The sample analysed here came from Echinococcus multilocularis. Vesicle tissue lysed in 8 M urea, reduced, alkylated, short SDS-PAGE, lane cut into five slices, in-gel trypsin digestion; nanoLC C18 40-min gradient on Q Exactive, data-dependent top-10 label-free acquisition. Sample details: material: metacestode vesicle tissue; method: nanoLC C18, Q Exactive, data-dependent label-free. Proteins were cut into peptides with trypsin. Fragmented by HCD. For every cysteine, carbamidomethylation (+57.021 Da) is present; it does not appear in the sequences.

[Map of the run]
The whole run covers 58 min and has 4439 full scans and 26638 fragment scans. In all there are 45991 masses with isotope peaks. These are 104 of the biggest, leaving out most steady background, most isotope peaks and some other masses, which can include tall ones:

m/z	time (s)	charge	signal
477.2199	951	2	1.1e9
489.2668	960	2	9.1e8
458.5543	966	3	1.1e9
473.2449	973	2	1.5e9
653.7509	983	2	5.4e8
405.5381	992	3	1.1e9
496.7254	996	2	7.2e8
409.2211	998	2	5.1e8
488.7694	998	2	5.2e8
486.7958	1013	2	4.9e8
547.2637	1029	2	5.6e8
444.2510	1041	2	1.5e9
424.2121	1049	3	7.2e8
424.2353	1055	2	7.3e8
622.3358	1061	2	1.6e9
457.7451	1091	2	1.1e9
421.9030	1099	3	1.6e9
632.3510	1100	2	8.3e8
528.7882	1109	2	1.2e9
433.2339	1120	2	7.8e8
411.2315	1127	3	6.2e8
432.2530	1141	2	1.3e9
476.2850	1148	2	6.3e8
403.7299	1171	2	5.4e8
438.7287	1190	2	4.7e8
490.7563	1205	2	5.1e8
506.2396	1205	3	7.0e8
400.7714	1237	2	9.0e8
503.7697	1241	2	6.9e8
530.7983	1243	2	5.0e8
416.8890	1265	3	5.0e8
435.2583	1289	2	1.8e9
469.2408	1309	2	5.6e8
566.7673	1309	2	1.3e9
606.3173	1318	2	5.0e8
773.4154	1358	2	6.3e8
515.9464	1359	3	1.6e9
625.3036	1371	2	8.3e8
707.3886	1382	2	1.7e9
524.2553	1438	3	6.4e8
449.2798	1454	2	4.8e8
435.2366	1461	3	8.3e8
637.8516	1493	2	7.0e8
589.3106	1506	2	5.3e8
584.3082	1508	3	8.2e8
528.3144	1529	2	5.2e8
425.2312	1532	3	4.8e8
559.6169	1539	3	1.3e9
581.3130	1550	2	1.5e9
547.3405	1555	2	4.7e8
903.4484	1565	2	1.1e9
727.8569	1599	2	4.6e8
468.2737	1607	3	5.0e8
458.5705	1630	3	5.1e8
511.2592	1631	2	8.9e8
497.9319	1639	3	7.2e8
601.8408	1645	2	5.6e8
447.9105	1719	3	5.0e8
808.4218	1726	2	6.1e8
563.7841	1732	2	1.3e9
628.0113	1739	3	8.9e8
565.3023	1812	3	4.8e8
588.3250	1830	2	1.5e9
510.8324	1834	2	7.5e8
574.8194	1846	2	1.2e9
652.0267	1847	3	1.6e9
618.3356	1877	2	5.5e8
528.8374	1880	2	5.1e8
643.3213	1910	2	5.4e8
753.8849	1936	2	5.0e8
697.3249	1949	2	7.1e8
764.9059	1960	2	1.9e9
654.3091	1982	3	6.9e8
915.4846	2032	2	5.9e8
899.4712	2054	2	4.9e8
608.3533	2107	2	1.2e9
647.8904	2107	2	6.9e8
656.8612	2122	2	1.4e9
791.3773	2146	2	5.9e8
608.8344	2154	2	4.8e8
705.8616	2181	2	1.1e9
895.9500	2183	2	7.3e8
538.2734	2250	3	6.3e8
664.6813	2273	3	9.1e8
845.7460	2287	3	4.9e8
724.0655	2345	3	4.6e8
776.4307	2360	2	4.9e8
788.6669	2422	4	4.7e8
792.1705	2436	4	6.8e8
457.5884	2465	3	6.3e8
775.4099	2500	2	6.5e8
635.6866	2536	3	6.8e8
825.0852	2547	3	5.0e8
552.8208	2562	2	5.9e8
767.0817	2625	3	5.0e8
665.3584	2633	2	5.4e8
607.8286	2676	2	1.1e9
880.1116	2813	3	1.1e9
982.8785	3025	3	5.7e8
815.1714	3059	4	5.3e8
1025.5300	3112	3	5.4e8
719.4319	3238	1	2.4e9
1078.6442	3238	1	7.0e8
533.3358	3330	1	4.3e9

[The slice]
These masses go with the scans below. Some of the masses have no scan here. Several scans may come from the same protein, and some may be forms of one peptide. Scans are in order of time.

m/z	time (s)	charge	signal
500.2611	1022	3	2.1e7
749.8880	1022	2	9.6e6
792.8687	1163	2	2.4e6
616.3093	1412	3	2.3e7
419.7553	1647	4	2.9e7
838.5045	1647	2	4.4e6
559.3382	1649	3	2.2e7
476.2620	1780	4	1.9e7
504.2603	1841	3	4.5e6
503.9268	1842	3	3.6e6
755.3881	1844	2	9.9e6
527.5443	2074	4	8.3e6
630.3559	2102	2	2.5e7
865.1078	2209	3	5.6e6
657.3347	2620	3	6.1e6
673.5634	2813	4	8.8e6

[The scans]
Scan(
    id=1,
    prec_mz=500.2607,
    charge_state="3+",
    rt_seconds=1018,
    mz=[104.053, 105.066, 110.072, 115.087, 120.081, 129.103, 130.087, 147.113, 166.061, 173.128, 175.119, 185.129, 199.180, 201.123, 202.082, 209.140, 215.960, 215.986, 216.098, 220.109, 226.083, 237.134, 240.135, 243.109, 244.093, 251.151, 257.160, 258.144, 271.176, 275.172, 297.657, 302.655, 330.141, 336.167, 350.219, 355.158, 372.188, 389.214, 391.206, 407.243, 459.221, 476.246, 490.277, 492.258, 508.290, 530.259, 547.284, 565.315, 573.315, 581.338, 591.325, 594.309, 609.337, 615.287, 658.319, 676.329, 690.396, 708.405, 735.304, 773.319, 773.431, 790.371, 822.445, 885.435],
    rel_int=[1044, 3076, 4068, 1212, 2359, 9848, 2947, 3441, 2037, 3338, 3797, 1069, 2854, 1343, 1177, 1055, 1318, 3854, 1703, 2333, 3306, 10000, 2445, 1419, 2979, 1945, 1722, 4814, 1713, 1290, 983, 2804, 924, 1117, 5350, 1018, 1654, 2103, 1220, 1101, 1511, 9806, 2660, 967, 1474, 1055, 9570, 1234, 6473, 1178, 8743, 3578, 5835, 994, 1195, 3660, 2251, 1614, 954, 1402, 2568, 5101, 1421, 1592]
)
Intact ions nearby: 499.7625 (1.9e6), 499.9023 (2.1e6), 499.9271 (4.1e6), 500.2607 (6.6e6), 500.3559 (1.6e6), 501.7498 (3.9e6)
Marked peaks: 237.134 = b2; 129.103 = y1-H2O; 476.246 = y4; 547.284 = y5; 591.325 = b6-H2O; 609.337 = b6; 350.219 = b3; 790.371 = y7; 258.144 = y2-NH3; 110.072 = immonium H; 676.329 = y6; 147.113 = y1; 173.128 = int(TV-CO); 226.083 = int(NE-H2O); 244.093 = int(NE); 130.087 = y1-NH3; 490.277 = b5-H2O; 690.396 = b7-H2O; 389.214 = y3; 251.151 = int(HL); 257.160 = y2-H2O; 216.098 = int(NE-CO); 372.188 = y3-NH3; 708.405 = b7; 459.221 = y4-NH3; 508.290 = b5; 822.445 = b8; 243.109 = int(NQ); 201.123 = int(TV); 275.172 = y2; 658.319 = y6-H2O; 581.338 = a6; 202.082 = int(SN); 407.243 = b4; 209.140 = a2; 530.259 = y5-NH3; 330.141 = int(SNQ)
Candidate: VHLGTTVNEASNQK as its M+1 isotope [very strong, 99%]

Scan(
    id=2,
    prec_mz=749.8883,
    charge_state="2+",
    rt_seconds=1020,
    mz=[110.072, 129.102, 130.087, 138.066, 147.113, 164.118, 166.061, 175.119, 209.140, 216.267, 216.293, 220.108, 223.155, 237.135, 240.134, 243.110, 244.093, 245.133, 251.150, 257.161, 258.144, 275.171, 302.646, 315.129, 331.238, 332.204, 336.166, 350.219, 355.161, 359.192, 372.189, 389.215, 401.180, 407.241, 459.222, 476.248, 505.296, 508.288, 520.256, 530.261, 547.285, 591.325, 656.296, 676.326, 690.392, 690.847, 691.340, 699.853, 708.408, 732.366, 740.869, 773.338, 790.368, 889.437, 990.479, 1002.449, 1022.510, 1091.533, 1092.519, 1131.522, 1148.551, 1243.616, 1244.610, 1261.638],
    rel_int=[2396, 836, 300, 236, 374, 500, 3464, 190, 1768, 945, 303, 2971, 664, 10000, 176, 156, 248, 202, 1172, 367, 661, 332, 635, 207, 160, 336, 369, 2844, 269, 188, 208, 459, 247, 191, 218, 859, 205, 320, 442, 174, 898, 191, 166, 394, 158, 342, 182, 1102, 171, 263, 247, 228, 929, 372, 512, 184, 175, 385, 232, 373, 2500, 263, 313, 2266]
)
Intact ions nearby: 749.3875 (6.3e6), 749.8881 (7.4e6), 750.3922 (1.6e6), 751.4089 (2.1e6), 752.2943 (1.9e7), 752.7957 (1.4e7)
Marked peaks: 237.135 = b2; 350.219 = b3; 1148.551 = y11; 110.072 = immonium H; 1261.638 = y12; 209.140 = a2; 251.150 = int(HL); 699.853 = y13^2; 790.368 = y7; 547.285 = y5; 476.248 = y4; 129.102 = y1-H2O; 223.155 = int(HL-CO); 258.144 = y2-NH3; 990.479 = y9; 389.215 = y3; 676.326 = y6; 1091.533 = y10; 147.113 = y1; 1131.522 = y11-NH3; 889.437 = y8; 257.161 = y2-H2O; 690.847 = y13-H2O^2; 332.204 = b3-H2O; 275.171 = y2; 508.288 = b5; 1244.610 = y12-NH3; 130.087 = y1-NH3; 244.093 = int(NE); 401.180 = int(ASNQ); 740.869 = prec-NH3^2; 773.338 = y7-NH3; 459.222 = y4-NH3; 372.189 = y3-NH3; 315.129 = int(NEA); 407.241 = b4; 591.325 = b6-H2O; 359.192 = int(GTTV); 691.340 = y13-NH3^2; 530.261 = y5-NH3; 708.408 = b7; 690.392 = b7-H2O; 243.110 = int(NQ)
Candidate: VHLGTTVNEASNQK as its M+1 isotope [very strong, 99%]

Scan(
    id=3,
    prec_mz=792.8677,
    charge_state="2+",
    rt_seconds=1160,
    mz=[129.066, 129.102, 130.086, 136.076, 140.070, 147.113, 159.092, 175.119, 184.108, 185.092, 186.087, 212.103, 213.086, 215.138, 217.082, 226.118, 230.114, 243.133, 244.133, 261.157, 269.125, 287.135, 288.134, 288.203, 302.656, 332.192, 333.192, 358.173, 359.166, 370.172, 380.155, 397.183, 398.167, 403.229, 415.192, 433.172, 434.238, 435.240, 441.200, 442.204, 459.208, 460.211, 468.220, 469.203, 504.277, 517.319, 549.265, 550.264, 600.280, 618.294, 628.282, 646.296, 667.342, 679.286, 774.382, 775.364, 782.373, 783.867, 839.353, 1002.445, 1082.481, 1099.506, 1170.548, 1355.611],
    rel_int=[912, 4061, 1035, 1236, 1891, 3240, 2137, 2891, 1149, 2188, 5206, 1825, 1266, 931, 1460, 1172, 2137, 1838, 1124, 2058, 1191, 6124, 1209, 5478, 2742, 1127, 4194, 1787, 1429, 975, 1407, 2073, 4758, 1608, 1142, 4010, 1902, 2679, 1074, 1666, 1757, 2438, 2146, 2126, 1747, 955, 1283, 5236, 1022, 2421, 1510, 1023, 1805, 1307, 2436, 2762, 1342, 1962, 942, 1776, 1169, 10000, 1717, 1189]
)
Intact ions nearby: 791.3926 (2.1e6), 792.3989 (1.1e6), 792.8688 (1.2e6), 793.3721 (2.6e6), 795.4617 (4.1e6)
Marked peaks: 1099.506 = y10; 287.135 = b3; 550.264 = y10^2; 186.087 = int(GQ); 398.167 = b4-NH3; 129.102 = y1-H2O; 433.172 = int(PGYD); 147.113 = y1; 468.220 = b5-H2O; 230.114 = b2; 469.203 = b5-NH3; 397.183 = b4-H2O; 261.157 = y2; 783.867 = prec-H2O^2; 212.103 = b2-H2O; 667.342 = y6; 358.173 = int(TGQA); 1002.445 = y9; 504.277 = y5; 1170.548 = y11; 403.229 = y4; 782.373 = y7; 213.086 = b2-NH3; 136.076 = immonium Y; 269.125 = b3-H2O; 1355.611 = y13; 226.118 = int(APG); 1082.481 = y10-NH3; 415.192 = b4; 332.192 = y3; 244.133 = y2-NH3; 130.086 = y1-NH3
Candidate: QTGQAPGYDYTAANK [very strong, 99%]

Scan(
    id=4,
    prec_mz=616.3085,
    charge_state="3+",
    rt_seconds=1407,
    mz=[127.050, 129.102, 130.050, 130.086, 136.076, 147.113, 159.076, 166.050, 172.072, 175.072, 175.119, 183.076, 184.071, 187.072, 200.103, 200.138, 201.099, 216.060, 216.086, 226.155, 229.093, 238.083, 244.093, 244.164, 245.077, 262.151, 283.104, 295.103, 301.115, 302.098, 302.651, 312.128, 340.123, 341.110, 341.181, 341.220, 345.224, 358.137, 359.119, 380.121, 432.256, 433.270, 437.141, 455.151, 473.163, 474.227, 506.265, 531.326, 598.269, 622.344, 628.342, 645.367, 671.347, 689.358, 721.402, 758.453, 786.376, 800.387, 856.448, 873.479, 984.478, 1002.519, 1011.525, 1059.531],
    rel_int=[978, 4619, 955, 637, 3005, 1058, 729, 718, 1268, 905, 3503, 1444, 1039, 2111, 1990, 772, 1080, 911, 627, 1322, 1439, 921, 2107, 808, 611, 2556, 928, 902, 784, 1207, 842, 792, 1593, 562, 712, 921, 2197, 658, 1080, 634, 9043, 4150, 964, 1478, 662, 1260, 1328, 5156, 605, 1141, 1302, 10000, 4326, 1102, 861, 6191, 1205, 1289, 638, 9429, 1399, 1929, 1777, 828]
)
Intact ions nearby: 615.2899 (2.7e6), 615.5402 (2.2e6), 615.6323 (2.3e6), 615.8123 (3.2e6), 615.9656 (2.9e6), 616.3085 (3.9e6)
Marked peaks: none
Candidate: unknown
Part of the spectrum fits: GGGGEDLNVSGIR (2+), giving 172.072 = b3; 175.119 = y1; 229.093 = b4; 345.224 = y3; 358.137 = b5; 432.256 = y4; 473.163 = b6; 531.326 = y5; 645.367 = y6; 758.453 = y7; 873.479 = y8; 1002.519 = y9

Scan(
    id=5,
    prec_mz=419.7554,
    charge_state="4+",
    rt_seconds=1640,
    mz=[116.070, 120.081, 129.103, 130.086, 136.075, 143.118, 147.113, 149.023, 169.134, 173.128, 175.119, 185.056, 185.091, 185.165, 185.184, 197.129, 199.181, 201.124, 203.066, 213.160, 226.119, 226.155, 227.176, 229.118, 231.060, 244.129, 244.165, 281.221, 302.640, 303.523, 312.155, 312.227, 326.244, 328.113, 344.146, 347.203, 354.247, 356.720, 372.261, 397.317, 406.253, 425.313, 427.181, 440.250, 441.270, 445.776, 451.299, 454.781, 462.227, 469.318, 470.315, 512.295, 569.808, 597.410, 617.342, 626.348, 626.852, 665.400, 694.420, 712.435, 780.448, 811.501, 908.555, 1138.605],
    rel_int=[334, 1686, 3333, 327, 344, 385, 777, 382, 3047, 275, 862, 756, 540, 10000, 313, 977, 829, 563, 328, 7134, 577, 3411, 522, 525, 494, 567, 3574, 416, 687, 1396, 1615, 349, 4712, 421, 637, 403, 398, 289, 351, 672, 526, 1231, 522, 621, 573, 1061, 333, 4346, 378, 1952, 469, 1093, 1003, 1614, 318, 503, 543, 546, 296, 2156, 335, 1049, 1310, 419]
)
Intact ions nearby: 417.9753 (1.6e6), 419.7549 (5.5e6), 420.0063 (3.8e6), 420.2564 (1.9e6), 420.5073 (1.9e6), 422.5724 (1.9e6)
Marked peaks: 185.165 = a2; 213.160 = b2; 326.244 = b3; 454.781 = y8^2; 244.165 = y2; 226.155 = y2-H2O; 129.103 = y1-H2O; 169.134 = int(PV-CO); 712.435 = y6; 312.155 = int(DPV); 597.410 = y5; 303.523 = y8^3; 908.555 = y8; 425.313 = b4; 512.295 = y9^2; 445.776 = y8-H2O^2; 811.501 = y7; 569.808 = y10^2; 197.129 = int(PV); 199.181 = int(IL-CO); 147.113 = y1; 397.317 = a4; 344.146 = int(IDD); 440.250 = int(PVDK); 441.270 = int(LVID); 244.129 = int(DK); 201.124 = int(ID-CO); 665.400 = int(PVDKPK); 626.852 = y11^2 13C; 406.253 = y7^2; 229.118 = int(ID); 227.176 = int(IL); 427.181 = int(DDPV); 626.348 = y11^2; 231.060 = int(DD); 328.113 = int(DDP); 1138.605 = y10; 354.247 = y3-H2O; 372.261 = y3; 780.448 = y14-NH3^2; 451.299 = y4-H2O; 203.066 = int(DD-CO); 130.086 = y1-NH3; 617.342 = y11-H2O^2; 694.420 = y6-H2O; 356.720 = y6^2
Candidate: VILVIDDPVDKPKPK [very strong, 99%]

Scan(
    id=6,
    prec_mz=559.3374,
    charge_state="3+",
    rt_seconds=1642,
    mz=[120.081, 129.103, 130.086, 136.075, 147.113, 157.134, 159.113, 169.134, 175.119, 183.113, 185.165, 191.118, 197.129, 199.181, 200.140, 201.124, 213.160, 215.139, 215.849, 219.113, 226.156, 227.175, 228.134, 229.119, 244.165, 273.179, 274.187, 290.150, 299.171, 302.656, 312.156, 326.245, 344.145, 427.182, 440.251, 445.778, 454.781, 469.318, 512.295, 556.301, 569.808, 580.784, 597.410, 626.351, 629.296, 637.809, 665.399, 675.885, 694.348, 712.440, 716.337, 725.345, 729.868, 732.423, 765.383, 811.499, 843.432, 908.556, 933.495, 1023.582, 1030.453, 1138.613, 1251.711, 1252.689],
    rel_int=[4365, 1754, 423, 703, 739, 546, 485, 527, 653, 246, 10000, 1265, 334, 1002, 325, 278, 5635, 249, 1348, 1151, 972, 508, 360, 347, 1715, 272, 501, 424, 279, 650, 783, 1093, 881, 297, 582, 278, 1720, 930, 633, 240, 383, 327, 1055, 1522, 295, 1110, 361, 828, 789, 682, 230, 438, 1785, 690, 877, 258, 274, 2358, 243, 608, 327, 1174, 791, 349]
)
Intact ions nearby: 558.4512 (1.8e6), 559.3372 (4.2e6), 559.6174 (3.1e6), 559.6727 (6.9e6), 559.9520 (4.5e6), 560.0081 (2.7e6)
The same neutral mass as scan 5, in a different charge state and at about the same time. Recurring here: that scan's y6, y7, y8, y8^2, y9^2, y10, y10^2 and y11^2.
Marked peaks: 185.165 = a2; 213.160 = b2; 908.556 = y8; 129.103 = y1-H2O; 454.781 = y8^2; 244.165 = y2; 626.351 = y11^2; 1138.613 = y10; 326.245 = b3; 597.410 = y5; 199.181 = int(IL-CO); 226.156 = y2-H2O; 469.318 = y4; 344.145 = int(IDD); 675.885 = y12^2; 312.156 = int(DPV); 147.113 = y1; 732.423 = y13^2; 712.440 = y6; 512.295 = y9^2; 1023.582 = y9; 440.251 = int(PVDK); 169.134 = int(PV-CO); 227.175 = int(IL); 130.086 = y1-NH3; 569.808 = y10^2; 665.399 = int(PVDKPK); 229.119 = int(ID); 197.129 = int(PV); 427.182 = int(DDPV); 445.778 = y8-H2O^2; 201.124 = int(ID-CO); 811.499 = y7
Candidate: VILVIDDPVDKPKPK [very strong, 99%]

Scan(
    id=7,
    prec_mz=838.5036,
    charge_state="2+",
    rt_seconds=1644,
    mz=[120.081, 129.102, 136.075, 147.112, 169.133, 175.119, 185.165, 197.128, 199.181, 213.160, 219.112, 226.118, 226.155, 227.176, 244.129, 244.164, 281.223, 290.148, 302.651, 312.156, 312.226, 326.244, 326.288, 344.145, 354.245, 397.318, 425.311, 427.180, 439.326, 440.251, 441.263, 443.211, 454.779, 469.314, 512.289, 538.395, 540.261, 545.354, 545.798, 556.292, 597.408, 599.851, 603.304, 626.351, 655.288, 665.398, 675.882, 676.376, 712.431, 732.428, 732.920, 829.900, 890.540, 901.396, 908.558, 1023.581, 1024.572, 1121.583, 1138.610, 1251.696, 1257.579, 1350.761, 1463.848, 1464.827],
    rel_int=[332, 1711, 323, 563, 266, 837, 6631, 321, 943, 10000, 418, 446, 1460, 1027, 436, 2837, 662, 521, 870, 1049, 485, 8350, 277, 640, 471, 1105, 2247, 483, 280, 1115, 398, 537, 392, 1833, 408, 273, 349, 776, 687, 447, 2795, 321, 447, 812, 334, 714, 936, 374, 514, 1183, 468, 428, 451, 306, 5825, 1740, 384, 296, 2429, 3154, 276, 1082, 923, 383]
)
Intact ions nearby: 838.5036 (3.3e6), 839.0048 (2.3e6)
Same neutral mass as scan 5, at another charge and at about the same time. Recurring here: scan 5's y2, y5, y6, y8, y8^2, y9^2, y10 and y11^2.
Marked peaks: 213.160 = b2; 326.244 = b3; 185.165 = a2; 908.558 = y8; 1251.696 = y11; 244.164 = y2; 597.408 = y5; 1138.610 = y10; 425.311 = b4; 469.314 = y4; 1023.581 = y9; 129.102 = y1-H2O; 226.155 = y2-H2O; 732.428 = y13^2; 440.251 = int(PVDK); 397.318 = a4; 1350.761 = y12; 312.156 = int(DPV); 227.176 = int(IL); 199.181 = int(IL-CO); 675.882 = y12^2; 1463.848 = y13; 626.351 = y11^2; 665.398 = int(PVDKPK); 344.145 = int(IDD); 147.112 = y1; 443.211 = int(VIDD); 712.431 = y6; 427.180 = int(DDPV); 890.540 = y8-H2O; 244.129 = int(DK); 512.289 = y9^2; 454.779 = y8^2; 197.128 = int(PV); 1121.583 = y10-NH3; 439.326 = int(ILVI); 538.395 = b5; 169.133 = int(PV-CO)
Candidate: VILVIDDPVDKPKPK [very strong, 99%]

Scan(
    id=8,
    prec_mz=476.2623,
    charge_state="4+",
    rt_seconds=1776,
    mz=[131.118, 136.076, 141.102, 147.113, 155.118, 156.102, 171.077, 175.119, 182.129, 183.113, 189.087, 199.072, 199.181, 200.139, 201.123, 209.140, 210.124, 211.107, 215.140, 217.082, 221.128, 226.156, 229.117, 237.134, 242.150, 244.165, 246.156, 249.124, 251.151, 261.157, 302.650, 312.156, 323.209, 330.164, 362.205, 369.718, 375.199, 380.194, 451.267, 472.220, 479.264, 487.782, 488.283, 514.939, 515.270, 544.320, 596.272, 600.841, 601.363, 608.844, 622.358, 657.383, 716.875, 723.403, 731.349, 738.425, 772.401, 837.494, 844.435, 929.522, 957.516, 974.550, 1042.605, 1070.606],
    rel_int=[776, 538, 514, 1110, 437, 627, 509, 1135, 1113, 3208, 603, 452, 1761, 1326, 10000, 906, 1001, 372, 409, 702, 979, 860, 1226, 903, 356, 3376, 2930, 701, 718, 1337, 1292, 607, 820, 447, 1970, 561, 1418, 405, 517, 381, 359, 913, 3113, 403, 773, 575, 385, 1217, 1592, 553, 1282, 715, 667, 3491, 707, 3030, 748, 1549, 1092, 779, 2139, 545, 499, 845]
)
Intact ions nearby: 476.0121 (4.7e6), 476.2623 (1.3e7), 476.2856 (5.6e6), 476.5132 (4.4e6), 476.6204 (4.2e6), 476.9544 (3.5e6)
Marked peaks: 488.283 = y4; 738.425 = y6; 246.156 = y2; 601.363 = y5; 837.494 = y7; 375.199 = y3; 200.139 = a2; 175.119 = y1; 210.124 = b2-H2O; 487.782 = y8^2; 1070.606 = y9-NH3; 323.209 = b3-H2O; 772.401 = y13-NH3^2; 716.875 = y12^2; 544.320 = y9^2; 369.718 = y6^2; 608.844 = y10^2; 974.550 = y8; 451.267 = b4-H2O; 380.194 = int(ELH); 211.107 = b2-NH3; 479.264 = y8-NH3^2
Candidate: QVLQSEELHVHILEAR as its M+1 isotope [very strong, 99%]

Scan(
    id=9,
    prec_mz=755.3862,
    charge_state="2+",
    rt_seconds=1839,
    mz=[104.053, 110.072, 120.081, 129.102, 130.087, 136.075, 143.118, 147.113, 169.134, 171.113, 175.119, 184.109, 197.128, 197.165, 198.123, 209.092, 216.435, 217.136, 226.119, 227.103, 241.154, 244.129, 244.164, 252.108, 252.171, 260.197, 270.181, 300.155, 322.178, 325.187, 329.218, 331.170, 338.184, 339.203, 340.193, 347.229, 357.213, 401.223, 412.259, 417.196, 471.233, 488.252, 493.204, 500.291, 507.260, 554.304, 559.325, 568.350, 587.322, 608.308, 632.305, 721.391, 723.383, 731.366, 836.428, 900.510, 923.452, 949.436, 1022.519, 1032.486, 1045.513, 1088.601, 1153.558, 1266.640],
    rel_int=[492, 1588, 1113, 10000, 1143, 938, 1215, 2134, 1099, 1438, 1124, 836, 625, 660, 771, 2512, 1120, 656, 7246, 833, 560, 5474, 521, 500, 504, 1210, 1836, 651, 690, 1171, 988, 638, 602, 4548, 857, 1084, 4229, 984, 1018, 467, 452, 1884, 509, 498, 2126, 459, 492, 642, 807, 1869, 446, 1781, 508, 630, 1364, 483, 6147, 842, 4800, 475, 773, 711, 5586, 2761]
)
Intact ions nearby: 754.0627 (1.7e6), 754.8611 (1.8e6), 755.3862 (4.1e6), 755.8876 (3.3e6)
Marked peaks: 129.102 = y1-H2O; 226.119 = b2-H2O; 923.452 = y8; 1153.558 = y10; 244.129 = b2; 1022.519 = y9; 339.203 = b3-H2O; 357.213 = b3; 1266.640 = y11; 147.113 = y1; 507.260 = y4; 488.252 = b4; 608.308 = y5; 721.391 = y6; 260.197 = y2; 130.087 = y1-NH3; 347.229 = y3; 329.218 = a3; 227.103 = b2-NH3; 587.322 = b5; 559.325 = a5; 104.053 = immonium M; 417.196 = int(SDLT)
Candidate: DKLMVSDLTCSIK [very strong, 99%]

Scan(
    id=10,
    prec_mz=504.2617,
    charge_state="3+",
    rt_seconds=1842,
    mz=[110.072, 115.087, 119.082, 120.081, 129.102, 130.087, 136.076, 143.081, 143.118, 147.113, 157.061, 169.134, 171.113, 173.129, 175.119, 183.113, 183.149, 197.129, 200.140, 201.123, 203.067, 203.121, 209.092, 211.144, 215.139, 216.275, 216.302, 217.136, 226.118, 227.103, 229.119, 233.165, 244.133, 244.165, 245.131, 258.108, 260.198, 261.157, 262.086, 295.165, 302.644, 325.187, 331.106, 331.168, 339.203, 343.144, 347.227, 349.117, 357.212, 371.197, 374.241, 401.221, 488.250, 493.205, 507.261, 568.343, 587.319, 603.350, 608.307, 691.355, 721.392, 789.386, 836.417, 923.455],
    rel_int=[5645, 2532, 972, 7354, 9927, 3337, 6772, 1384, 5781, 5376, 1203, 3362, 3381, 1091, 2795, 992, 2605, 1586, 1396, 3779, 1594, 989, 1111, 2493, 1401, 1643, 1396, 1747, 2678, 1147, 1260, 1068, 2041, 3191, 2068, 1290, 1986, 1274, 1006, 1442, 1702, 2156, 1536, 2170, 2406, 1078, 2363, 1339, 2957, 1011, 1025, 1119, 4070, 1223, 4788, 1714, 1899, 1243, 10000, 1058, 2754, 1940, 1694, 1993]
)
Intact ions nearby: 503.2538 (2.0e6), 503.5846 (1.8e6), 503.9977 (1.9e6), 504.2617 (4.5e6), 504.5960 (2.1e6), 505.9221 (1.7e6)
Marked peaks: 608.307 = y5; 129.102 = y1-H2O; 147.113 = y1; 507.261 = y4; 488.250 = b4; 130.087 = y1-NH3; 357.212 = b3; 721.392 = y6; 226.118 = b2-H2O; 339.203 = b3-H2O; 347.227 = y3; 245.131 = y4-H2O^2; 244.133 = b2; 923.455 = y8; 260.198 = y2; 789.386 = b7; 587.319 = b5; 836.417 = y7; 331.106 = int(TCS-H2O); 349.117 = int(TCS); 227.103 = b2-NH3
Candidate: DKLMVSDLTCSIK as its M+1 isotope [very strong, 99%]

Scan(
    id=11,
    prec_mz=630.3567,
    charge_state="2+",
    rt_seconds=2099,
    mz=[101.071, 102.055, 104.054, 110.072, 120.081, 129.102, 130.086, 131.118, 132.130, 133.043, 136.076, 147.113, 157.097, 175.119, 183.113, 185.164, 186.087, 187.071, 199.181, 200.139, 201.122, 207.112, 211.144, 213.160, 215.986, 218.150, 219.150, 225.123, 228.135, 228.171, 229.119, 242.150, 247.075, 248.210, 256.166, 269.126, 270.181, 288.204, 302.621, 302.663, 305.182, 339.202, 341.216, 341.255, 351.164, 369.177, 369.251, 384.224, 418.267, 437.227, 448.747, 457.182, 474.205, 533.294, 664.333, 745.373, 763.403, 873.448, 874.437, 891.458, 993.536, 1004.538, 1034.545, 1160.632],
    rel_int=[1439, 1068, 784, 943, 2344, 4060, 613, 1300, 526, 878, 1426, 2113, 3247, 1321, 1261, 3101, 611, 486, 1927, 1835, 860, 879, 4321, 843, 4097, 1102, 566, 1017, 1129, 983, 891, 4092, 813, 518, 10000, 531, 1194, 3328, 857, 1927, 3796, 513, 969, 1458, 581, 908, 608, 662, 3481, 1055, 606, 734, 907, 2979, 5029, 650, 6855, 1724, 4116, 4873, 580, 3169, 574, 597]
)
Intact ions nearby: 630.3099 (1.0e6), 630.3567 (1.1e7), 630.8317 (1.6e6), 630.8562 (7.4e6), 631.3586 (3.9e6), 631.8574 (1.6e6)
Marked peaks: 256.166 = b3; 763.403 = y7; 664.333 = y6; 891.458 = y8; 874.437 = y8-NH3; 242.150 = int(IQ); 129.102 = a2; 305.182 = y3; 418.267 = y4; 157.097 = b2; 1004.538 = y9; 185.164 = int(VI-CO); 533.294 = y5; 147.113 = y1; 200.139 = y2-H2O; 873.448 = y8-H2O; 341.255 = a4; 101.071 = immonium Q; 270.181 = int(GVI); 228.135 = int(QV); 218.150 = y2; 437.227 = y8-H2O^2; 228.171 = a3; 341.216 = int(VIQ); 474.205 = int(QVMD); 229.119 = int(DL); 201.122 = y2-NH3; 213.160 = int(VI); 247.075 = int(MD); 104.054 = immonium M; 130.086 = y1-NH3; 369.251 = b4; 1160.632 = y11
Candidate: VGVIQVMDLSAK [very strong, 99%]

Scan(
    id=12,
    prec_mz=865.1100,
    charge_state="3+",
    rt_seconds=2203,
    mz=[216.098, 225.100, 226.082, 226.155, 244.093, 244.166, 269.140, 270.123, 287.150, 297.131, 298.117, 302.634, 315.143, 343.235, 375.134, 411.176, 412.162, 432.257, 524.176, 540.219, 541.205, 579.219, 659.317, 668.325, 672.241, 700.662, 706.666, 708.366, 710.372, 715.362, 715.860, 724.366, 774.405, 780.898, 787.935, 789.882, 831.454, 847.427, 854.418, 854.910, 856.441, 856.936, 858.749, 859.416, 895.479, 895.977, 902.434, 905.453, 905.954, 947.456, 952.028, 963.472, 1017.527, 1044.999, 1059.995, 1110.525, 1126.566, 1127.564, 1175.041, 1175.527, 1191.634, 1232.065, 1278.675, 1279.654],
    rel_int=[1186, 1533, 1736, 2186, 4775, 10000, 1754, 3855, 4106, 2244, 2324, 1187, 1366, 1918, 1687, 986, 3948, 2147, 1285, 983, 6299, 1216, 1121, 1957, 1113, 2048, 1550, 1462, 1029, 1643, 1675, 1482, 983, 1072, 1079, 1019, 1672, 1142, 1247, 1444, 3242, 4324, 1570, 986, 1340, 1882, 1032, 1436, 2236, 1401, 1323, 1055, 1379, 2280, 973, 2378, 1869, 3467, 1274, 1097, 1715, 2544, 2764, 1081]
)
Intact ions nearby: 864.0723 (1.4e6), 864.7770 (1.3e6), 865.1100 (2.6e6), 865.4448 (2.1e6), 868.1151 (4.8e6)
Marked peaks: 244.166 = y2; 541.205 = b4-NH3; 287.150 = a2; 412.162 = b3-NH3; 298.117 = b2-NH3; 297.131 = b2-H2O; 226.155 = y2-H2O; 343.235 = y3; 895.977 = y16^2 13C; 375.134 = int(NEM); 831.454 = y15^2; 854.910 = b15-NH3^2; 947.456 = b16-H2O^2; 315.143 = b2; 895.479 = y16^2; 952.028 = y17^2; 854.418 = b15-H2O^2; 672.241 = b5-NH3; 787.935 = y14^2; 411.176 = b3-H2O; 540.219 = b4-H2O; 1059.995 = b18-NH3^2
Candidate: QWNEMIQSPGRPVAMWHSIVPK as its M+2 isotope [strong, 90%]

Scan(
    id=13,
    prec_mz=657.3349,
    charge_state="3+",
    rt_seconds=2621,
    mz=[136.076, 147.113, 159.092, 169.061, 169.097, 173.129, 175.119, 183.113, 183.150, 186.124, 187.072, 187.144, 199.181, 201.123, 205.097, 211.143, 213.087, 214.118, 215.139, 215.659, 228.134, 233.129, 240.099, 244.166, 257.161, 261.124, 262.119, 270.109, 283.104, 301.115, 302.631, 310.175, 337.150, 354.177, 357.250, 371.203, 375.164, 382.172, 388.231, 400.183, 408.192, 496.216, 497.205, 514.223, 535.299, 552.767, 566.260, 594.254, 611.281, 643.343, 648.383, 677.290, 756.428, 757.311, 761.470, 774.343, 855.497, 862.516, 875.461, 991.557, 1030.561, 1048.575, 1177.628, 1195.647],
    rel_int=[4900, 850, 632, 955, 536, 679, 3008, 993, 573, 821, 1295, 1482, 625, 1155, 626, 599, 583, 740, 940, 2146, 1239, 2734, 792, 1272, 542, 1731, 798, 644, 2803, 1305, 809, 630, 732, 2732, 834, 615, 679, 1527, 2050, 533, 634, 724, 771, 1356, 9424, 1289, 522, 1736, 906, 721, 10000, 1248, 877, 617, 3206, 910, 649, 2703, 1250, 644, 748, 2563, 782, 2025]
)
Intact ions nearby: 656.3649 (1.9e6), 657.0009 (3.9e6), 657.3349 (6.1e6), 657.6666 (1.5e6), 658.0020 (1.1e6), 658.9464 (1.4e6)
Marked peaks: 648.383 = y5; 535.299 = y4; 136.076 = immonium Y; 761.470 = y6; 175.119 = y1; 283.104 = b3-H2O; 233.129 = int(PY-CO); 862.516 = y7; 1048.575 = y9; 388.231 = y3; 1195.647 = y10; 594.254 = b6-NH3; 261.124 = int(PY); 382.172 = b4-H2O; 187.144 = int(TL-CO); 514.223 = b5; 301.115 = b3; 187.072 = b2; 169.061 = b2-H2O; 215.139 = int(TL); 774.343 = b7; 611.281 = b6; 186.124 = int(NV-CO); 262.119 = int(FN); 1177.628 = y10-H2O; 497.205 = b5-NH3; 1030.561 = y9-H2O; 214.118 = int(NV); 496.216 = b5-H2O; 375.164 = int(NPY); 991.557 = y8; 408.192 = int(PYF); 205.097 = int(FG); 757.311 = b7-NH3; 371.203 = y3-NH3; 257.161 = y2-NH3; 400.183 = b4
Candidate: EGNVNPYFGETLIFNVR as its M+1 isotope [very strong, 99%]

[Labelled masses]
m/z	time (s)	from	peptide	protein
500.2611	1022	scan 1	VHLGTTVNEASNQK as its M+1 isotope	Synaptotagmin 2 (A0A068YJD2)
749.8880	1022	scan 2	VHLGTTVNEASNQK as its M+1 isotope	Synaptotagmin 2 (A0A068YJD2)
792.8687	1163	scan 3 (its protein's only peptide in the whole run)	QTGQAPGYDYTAANK	Cytochrome c (A0A068XVP9) (rests on one peptide)
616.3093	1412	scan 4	unassigned	-
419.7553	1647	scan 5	VILVIDDPVDKPKPK	Synaptotagmin 2 (A0A068YJD2)
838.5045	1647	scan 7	VILVIDDPVDKPKPK	Synaptotagmin 2 (A0A068YJD2)
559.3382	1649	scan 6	VILVIDDPVDKPKPK	Synaptotagmin 2 (A0A068YJD2)
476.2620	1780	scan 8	QVLQSEELHVHILEAR as its M+1 isotope	Synaptotagmin 2 (A0A068YJD2)
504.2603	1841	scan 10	DKLMVSDLTCSIK as its M+1 isotope	Synaptotagmin 2 (A0A068YJD2)
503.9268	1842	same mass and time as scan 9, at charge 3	DKLMVSDLTCSIK	Synaptotagmin 2 (A0A068YJD2)
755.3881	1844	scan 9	DKLMVSDLTCSIK	Synaptotagmin 2 (A0A068YJD2)
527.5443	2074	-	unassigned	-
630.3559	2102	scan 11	VGVIQVMDLSAK	Synaptotagmin 2 (A0A068YJD2)
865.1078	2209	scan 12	QWNEMIQSPGRPVAMWHSIVPK as its M+2 isotope	Synaptotagmin 2 (A0A068YJD2)
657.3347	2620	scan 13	EGNVNPYFGETLIFNVR as its M+1 isotope	Synaptotagmin 2 (A0A068YJD2)
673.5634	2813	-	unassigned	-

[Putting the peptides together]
- Scans 1, 2, 5, 6, 7, 8, 9, 10, 11, 12 and 13: 7 peptides of Synaptotagmin 2 (EmuJ_001009500, A0A068YJD2). These scans cover residues 117-128, 140-154, 254-269, 306-322, 324-336 and 350-385 of its 421 residues.